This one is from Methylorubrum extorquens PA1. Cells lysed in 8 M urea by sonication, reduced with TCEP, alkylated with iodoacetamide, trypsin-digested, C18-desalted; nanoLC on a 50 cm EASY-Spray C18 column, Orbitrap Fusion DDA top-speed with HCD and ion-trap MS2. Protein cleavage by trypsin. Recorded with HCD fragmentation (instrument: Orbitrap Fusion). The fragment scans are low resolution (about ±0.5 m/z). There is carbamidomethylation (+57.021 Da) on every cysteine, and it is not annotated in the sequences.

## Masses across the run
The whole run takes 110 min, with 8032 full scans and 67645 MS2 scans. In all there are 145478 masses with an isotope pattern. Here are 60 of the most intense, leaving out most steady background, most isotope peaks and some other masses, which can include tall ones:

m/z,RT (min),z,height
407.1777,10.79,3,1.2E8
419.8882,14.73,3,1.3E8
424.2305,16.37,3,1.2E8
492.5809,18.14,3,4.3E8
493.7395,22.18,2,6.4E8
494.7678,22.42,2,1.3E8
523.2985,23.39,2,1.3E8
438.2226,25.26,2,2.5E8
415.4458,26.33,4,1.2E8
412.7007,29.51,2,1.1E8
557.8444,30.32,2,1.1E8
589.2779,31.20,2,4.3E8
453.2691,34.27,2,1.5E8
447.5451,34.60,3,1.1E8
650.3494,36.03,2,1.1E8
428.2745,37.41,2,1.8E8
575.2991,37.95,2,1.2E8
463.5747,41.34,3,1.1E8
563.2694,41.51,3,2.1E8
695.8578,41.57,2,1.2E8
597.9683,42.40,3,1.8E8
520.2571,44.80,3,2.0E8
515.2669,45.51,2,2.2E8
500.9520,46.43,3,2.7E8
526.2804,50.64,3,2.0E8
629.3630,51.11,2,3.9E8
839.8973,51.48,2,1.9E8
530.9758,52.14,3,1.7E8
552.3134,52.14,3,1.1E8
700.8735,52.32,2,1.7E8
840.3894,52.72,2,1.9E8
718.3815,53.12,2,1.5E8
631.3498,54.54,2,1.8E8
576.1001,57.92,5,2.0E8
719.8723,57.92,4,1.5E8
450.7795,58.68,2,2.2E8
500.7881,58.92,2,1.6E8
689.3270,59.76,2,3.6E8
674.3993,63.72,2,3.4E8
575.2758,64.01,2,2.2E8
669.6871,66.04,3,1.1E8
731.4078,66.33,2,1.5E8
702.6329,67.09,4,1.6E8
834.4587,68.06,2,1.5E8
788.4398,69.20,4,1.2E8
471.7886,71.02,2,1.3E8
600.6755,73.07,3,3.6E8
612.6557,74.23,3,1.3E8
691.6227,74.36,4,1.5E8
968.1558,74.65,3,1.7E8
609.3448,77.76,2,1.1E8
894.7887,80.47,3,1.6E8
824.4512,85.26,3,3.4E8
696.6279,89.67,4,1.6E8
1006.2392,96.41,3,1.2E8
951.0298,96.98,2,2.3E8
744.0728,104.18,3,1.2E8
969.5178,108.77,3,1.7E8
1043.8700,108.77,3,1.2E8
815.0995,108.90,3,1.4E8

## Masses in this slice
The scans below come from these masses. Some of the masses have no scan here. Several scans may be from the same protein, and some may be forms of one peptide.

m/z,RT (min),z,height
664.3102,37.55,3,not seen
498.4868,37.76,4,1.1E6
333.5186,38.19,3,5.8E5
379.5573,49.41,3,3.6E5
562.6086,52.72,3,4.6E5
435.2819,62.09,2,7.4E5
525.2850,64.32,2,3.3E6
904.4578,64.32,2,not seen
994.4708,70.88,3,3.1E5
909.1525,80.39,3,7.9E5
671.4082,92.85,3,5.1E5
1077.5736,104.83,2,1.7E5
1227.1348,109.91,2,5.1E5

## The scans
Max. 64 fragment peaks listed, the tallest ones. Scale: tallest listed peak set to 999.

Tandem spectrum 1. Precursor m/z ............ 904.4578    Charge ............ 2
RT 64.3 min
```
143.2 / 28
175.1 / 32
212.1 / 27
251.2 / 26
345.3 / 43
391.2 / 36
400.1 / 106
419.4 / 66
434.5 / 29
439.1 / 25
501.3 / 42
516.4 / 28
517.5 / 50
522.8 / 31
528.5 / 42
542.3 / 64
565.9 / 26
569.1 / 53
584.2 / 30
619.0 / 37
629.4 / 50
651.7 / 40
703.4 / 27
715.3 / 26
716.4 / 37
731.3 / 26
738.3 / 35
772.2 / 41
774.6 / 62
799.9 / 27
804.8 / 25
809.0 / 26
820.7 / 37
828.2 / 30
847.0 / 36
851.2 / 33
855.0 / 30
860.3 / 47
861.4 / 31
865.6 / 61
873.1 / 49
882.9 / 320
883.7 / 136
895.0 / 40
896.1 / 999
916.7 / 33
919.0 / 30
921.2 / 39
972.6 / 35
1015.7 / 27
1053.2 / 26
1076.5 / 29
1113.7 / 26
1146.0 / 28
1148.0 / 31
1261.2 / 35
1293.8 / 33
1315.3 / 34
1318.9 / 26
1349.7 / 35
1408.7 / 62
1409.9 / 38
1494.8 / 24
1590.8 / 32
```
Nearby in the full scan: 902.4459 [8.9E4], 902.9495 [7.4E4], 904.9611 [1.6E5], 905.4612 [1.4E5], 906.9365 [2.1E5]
Fragment ions: none
Assignment: no confident match

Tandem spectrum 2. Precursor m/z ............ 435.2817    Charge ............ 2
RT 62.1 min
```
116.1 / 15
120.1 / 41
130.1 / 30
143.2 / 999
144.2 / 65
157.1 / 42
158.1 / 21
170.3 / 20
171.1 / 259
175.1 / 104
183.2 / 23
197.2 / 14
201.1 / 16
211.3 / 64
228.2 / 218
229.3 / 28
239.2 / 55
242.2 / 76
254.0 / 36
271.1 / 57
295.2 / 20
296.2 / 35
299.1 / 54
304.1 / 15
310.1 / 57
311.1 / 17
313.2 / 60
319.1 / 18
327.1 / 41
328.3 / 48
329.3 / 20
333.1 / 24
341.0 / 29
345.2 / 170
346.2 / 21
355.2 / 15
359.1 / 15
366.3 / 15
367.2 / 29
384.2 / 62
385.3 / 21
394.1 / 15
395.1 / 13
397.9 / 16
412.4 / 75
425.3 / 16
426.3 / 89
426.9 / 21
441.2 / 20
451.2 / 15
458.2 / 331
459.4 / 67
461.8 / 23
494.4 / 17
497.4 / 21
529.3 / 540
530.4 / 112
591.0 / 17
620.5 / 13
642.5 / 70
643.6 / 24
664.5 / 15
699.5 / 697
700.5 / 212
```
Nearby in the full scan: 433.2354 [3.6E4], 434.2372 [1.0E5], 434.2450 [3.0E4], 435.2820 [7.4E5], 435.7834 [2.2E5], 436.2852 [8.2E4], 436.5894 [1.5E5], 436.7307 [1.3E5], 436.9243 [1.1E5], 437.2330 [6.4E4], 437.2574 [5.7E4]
Fragment ions:
m/z 175.1: y1
m/z 345.2: y3
m/z 458.2: y4
m/z 529.3: y5
m/z 642.5: y6
m/z 699.5: y7
m/z 171.1: b2
m/z 228.2: b3
m/z 412.4: b5
m/z 157.1: y1-H2O
m/z 328.3: y3-NH3
m/z 441.2: y4-NH3
m/z 143.2: a2
m/z 384.2: a5
m/z 497.4: a6
m/z 426.3: p-H2O^2
m/z 459.4: y4+i
m/z 530.4: y5+i
m/z 643.6: y6+i
m/z 700.5: y7+i
Assignment: GIGLAIGLR, firm

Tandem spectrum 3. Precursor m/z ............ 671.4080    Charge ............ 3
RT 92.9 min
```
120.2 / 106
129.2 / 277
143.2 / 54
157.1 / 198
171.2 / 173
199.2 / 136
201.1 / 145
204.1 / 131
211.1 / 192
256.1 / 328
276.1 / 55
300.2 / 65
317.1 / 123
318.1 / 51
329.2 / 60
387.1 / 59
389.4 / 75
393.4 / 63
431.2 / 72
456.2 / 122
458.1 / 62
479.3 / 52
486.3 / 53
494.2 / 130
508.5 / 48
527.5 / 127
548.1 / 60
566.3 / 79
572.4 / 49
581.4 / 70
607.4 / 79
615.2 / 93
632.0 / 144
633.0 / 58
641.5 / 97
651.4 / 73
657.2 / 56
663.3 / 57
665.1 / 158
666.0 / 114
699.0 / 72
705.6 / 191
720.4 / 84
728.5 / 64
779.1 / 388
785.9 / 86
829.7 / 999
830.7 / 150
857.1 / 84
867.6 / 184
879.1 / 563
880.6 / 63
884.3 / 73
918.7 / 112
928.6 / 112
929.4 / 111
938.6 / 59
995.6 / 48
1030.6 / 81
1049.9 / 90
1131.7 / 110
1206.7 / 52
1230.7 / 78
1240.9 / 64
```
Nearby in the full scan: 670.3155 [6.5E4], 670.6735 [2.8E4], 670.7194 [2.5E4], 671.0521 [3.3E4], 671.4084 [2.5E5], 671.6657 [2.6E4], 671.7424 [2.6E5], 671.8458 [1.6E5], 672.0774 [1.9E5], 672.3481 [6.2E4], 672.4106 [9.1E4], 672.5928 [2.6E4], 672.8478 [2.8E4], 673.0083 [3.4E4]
Fragment ions:
m/z 204.1: y2
m/z 317.1: y3
m/z 527.5: y5
m/z 641.5: y6
m/z 1049.9: y10
m/z 632.0: y12^2
m/z 705.6: y13^2
m/z 779.1: y14^2
m/z 829.7: y15^2
m/z 879.1: y16^2
m/z 928.6: y17^2
m/z 157.1: b2
m/z 256.1: b3
m/z 456.2: b5
m/z 300.2: y3-NH3
m/z 129.2: a2 or y1-H2O
m/z 120.2: imm F
Assignment: GVVVTFFGRPVLVNPLLGK, firm

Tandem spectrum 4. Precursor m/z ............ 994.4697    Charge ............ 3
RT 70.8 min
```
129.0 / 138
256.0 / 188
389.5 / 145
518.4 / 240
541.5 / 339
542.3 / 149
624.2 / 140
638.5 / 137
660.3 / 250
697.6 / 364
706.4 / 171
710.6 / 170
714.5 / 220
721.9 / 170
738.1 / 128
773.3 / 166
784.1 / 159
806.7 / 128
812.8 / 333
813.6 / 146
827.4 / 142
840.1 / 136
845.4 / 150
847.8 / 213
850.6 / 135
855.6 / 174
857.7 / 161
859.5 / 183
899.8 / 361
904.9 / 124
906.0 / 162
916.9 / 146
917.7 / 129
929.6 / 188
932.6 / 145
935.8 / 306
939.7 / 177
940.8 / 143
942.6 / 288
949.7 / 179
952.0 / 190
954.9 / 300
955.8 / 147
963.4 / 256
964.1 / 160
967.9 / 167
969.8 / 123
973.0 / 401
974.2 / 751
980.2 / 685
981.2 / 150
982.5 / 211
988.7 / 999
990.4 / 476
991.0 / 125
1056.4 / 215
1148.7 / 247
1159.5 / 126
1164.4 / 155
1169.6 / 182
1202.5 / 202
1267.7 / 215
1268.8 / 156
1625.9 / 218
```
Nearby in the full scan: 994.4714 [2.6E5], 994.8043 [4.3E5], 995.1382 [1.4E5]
Fragment ions: none
Assignment: unknown

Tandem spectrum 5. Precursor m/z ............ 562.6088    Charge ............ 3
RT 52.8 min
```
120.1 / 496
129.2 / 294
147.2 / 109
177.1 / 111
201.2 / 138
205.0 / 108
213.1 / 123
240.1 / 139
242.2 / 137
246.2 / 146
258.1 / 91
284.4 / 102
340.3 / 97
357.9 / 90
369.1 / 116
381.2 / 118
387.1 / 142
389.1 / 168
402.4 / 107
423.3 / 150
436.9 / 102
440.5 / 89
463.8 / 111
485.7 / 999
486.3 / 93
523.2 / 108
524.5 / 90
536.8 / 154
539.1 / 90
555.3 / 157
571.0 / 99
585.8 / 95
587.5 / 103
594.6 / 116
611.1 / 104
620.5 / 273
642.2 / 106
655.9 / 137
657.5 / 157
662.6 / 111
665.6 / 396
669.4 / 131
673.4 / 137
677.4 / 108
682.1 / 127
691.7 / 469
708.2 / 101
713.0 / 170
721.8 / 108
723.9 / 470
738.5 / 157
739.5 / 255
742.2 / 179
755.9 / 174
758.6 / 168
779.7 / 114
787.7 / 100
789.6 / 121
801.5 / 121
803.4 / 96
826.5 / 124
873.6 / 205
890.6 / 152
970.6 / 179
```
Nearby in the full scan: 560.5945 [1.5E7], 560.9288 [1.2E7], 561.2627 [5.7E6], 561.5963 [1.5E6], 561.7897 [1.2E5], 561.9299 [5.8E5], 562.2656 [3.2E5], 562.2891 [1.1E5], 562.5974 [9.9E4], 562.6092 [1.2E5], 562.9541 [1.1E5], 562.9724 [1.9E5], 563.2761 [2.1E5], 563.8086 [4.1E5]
Fragment ions: none
Assignment: unassigned

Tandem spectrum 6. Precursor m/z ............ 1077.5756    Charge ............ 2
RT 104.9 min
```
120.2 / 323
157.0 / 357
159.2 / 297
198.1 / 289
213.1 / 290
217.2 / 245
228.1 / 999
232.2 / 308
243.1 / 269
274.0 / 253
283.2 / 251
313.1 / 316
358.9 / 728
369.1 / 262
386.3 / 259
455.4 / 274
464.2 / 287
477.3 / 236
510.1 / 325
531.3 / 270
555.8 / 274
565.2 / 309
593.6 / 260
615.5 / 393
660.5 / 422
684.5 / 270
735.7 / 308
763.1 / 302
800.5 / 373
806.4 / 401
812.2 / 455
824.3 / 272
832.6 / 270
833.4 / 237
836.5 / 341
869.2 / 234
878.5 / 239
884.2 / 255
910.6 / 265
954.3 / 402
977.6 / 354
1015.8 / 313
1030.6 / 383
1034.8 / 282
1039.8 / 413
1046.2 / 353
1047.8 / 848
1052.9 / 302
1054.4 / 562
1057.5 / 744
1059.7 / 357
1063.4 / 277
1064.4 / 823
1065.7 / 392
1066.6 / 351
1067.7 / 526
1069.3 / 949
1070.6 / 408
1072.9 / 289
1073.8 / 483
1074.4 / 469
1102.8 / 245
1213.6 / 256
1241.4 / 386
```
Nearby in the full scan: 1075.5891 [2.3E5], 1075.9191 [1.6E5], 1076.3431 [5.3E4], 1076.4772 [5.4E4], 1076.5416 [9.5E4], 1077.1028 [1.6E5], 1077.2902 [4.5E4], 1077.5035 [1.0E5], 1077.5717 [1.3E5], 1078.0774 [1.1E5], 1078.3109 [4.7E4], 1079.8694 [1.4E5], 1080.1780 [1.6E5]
Fragment ions: none
Assignment: no confident match

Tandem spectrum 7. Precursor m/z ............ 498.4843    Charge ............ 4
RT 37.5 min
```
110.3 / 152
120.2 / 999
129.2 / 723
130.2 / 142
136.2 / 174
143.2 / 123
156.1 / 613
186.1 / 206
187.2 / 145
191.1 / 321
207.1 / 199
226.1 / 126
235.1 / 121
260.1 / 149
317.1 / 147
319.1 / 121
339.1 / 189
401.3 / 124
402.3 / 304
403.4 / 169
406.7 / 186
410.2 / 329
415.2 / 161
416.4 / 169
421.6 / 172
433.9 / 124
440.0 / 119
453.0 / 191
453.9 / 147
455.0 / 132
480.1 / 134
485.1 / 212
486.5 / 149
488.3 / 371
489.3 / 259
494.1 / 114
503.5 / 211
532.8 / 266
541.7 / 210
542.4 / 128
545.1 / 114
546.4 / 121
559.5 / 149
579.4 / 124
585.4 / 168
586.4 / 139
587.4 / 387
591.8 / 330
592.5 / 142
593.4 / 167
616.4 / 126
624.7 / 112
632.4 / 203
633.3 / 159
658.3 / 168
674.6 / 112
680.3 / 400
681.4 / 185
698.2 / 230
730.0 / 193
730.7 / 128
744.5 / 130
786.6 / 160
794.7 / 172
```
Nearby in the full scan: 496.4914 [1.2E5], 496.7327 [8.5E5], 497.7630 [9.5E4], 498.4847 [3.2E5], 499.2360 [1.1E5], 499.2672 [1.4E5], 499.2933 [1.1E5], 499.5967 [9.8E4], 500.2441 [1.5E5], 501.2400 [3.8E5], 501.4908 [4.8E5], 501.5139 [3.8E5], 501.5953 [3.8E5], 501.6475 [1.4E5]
Fragment ions:
m/z 156.1: y1
m/z 415.2: y3
m/z 546.4: y4
m/z 794.7: y13^2
m/z 591.8: y15^3
m/z 503.5: b5
m/z 632.4: b6
m/z 433.9: b8^2
m/z 191.1: a2
m/z 680.3: y11^2 or b12^2
m/z 110.3: imm H
m/z 120.2: imm F
Assignment: FAGKVEPHESFESMMKH, firm

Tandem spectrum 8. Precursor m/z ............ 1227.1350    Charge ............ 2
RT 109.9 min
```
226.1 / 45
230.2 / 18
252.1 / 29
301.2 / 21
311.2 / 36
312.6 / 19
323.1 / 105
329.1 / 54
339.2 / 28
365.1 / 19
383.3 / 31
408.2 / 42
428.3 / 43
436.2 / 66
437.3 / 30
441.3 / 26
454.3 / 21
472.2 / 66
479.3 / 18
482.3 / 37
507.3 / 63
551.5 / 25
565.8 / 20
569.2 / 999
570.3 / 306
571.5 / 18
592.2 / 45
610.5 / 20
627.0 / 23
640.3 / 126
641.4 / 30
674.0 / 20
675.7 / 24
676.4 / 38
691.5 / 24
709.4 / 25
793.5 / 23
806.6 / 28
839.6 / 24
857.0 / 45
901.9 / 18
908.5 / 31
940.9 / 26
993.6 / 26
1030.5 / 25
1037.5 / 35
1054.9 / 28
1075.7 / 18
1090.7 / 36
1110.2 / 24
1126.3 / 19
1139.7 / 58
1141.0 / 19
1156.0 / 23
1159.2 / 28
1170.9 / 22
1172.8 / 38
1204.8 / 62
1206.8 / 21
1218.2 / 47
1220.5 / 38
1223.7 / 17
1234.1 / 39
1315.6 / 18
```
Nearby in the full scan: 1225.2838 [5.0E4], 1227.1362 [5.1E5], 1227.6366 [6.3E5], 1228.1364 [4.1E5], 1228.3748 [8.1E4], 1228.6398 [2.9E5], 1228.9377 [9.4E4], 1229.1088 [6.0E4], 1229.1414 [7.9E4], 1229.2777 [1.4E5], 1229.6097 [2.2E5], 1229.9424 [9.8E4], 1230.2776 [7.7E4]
Fragment ions:
m/z 472.2: y5
m/z 569.2: y6
m/z 640.3: y7
m/z 329.1: b4
m/z 428.3: b5
m/z 709.4: b8
m/z 454.3: y5-H2O
m/z 311.2: b4-H2O
m/z 507.3: b6-H2O
m/z 691.5: b8-H2O
m/z 1218.2: p-H2O^2
m/z 570.3: y6+i
m/z 641.4: y7+i
Assignment: VTAGVPLAPDFFVPDTSVAPPGALD, good

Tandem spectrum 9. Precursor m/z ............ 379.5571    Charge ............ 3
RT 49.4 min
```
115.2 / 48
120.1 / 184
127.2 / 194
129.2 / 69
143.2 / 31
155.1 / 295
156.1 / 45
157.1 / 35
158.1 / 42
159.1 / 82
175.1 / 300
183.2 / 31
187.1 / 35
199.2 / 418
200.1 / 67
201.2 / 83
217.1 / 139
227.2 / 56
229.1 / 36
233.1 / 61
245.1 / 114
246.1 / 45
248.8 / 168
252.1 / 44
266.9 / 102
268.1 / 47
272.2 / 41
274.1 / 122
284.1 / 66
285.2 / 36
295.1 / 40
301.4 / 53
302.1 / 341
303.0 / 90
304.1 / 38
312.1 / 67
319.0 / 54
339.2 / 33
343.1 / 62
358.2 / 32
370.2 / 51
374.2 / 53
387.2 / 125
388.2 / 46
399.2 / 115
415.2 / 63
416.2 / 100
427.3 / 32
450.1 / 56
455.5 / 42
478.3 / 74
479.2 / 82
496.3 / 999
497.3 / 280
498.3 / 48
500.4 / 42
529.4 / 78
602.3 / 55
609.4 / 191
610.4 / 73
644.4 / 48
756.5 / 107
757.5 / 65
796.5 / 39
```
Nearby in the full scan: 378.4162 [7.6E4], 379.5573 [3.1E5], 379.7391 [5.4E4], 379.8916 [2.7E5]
Fragment ions:
m/z 175.1: y1
m/z 312.1: y2
m/z 399.2: y3
m/z 496.3: y4
m/z 248.8: y4^2
m/z 609.4: y5
m/z 756.5: y6
m/z 427.3: y7^2
m/z 227.2: b2
m/z 284.1: b3
m/z 158.1: y1-NH3
m/z 478.3: y4-H2O
m/z 479.2: y4-NH3
m/z 199.2: a2
m/z 120.1: imm F
m/z 497.3: y4+i
m/z 610.4: y5+i
m/z 757.5: y6+i
Assignment: LIGPFLPSHR, firm

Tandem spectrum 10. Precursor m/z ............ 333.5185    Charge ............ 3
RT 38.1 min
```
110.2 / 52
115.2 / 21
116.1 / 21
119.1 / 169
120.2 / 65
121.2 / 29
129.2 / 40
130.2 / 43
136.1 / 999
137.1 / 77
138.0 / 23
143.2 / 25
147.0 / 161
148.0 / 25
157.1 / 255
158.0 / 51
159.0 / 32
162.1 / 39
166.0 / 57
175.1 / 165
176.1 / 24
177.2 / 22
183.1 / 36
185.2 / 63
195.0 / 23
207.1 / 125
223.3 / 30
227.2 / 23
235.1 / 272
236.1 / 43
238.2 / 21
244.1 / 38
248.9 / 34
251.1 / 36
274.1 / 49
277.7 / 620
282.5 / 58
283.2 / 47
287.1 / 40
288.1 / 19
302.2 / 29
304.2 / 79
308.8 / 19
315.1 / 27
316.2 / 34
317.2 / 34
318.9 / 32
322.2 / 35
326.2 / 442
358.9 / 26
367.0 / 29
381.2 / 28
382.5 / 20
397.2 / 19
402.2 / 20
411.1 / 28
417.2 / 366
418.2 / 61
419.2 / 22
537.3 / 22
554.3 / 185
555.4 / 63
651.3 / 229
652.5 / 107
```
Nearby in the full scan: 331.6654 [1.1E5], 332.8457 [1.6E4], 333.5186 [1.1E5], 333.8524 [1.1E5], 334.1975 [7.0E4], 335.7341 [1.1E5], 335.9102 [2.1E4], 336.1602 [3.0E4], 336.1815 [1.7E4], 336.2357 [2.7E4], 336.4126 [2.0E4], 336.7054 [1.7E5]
Fragment ions:
m/z 175.1: y1
m/z 304.2: y2
m/z 417.2: y3
m/z 554.3: y4
m/z 277.7: y4^2
m/z 651.3: y5
m/z 326.2: y5^2
m/z 235.1: b2
m/z 157.1: y1-H2O
m/z 207.1: a2
m/z 136.1: imm Y
m/z 555.4: y4+i
m/z 652.5: y5+i
Assignment: YAIPHLER, firm

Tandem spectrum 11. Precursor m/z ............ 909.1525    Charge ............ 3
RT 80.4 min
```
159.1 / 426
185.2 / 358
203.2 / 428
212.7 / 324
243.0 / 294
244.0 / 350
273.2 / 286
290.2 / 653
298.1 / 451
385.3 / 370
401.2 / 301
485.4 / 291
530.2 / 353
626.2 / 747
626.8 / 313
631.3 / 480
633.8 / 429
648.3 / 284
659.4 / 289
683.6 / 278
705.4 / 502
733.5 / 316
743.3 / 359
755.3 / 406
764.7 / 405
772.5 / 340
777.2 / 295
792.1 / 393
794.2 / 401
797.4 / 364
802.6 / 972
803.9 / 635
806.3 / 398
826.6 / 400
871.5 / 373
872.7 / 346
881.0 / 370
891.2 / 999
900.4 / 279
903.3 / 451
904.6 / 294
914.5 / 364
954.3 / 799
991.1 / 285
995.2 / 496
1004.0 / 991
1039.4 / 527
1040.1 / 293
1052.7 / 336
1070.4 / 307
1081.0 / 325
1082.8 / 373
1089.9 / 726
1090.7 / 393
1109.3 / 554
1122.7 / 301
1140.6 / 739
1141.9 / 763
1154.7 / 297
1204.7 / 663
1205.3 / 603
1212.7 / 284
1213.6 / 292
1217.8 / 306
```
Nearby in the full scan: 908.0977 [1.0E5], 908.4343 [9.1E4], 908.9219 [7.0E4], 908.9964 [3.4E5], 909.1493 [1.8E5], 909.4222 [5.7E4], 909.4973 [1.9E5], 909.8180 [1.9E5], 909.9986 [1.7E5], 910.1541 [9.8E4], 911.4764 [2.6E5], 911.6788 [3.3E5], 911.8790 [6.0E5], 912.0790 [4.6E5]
Fragment ions:
m/z 743.3: y6
m/z 871.5: y7
m/z 648.3: y12^2
m/z 705.4: y13^2
m/z 802.6: y15^2
m/z 954.3: y17^2
m/z 1004.0: y18^2
m/z 1039.4: y19^2
m/z 1089.9: y20^2
m/z 1140.6: y21^2
m/z 1204.7: y22^2
m/z 1122.7: b10
m/z 290.2: a3
m/z 903.3: p-H2O^3
Assignment: FGLETTAVFRPPNNPAAAQLVQEVR, firm

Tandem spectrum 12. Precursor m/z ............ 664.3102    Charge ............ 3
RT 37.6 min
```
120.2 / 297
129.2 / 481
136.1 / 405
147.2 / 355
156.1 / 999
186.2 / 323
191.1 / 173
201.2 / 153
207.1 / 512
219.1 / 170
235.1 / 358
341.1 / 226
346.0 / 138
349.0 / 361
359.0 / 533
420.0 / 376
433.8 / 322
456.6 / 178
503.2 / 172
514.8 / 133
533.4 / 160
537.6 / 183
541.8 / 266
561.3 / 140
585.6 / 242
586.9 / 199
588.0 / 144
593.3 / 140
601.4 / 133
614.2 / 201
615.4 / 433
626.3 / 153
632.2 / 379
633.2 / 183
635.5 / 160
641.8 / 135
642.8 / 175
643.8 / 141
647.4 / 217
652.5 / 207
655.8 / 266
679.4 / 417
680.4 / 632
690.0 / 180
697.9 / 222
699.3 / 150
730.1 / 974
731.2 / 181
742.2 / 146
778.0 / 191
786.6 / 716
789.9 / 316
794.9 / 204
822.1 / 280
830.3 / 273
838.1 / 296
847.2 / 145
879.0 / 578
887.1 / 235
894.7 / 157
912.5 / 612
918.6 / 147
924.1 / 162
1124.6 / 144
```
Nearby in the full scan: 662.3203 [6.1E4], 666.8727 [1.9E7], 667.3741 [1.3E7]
Same neutral mass as scan 7, at another charge and at about the same time. The peaks in common include scan 7's b5, b8^2 and y1.
Fragment ions:
m/z 156.1: y1
m/z 887.1: y15^2
m/z 219.1: b2
m/z 503.2: b5
m/z 433.8: b8^2
m/z 541.8: b10^2
m/z 918.6: b16^2
m/z 201.2: b2-H2O
m/z 191.1: a2
m/z 615.4: b11^2 or y16^3
m/z 632.2: b6 or y10^2
m/z 120.2: imm F
Assignment: FAGKVEPHESFESMMKH, firm

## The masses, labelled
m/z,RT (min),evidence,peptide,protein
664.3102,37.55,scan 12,FAGKVEPHESFESMMKH,Uncharacterized protein (A0A1S1P6Y5)
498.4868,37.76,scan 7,FAGKVEPHESFESMMKH,Uncharacterized protein (A0A1S1P6Y5)
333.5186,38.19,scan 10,YAIPHLER,Short-chain dehydrogenase/reductase SDR (A0A2N9AN17)
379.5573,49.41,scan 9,LIGPFLPSHR,lpxM
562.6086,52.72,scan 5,unknown,-
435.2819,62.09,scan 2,GIGLAIGLR,Short-chain dehydrogenase/reductase SDR (A0A2N9AN17)
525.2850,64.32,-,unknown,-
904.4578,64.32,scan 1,unknown,-
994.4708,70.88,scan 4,unknown,-
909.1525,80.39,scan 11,FGLETTAVFRPPNNPAAAQLVQEVR,lpxM
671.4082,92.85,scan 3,GVVVTFFGRPVLVNPLLGK,lpxM
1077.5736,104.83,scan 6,unknown,-
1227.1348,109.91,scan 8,VTAGVPLAPDFFVPDTSVAPPGALD,Short-chain dehydrogenase/reductase SDR (A0A2N9AN17)

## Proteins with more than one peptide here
- Scans 2, 8 and 10: 3 peptides of Short-chain dehydrogenase/reductase SDR (TK0001_1938, A0A2N9AN17, Methylorubrum extorquens). These scans cover residues 16-24, 130-137 and 260-284 of its 284 residues.
- Scans 3, 9 and 11: 3 peptides of Lipid A biosynthesis lauroyl acyltransferase (lpxM, A0A2N9AN78, Methylorubrum extorquens). These scans cover residues 74-83, 176-200 and 239-257 of its 349 residues.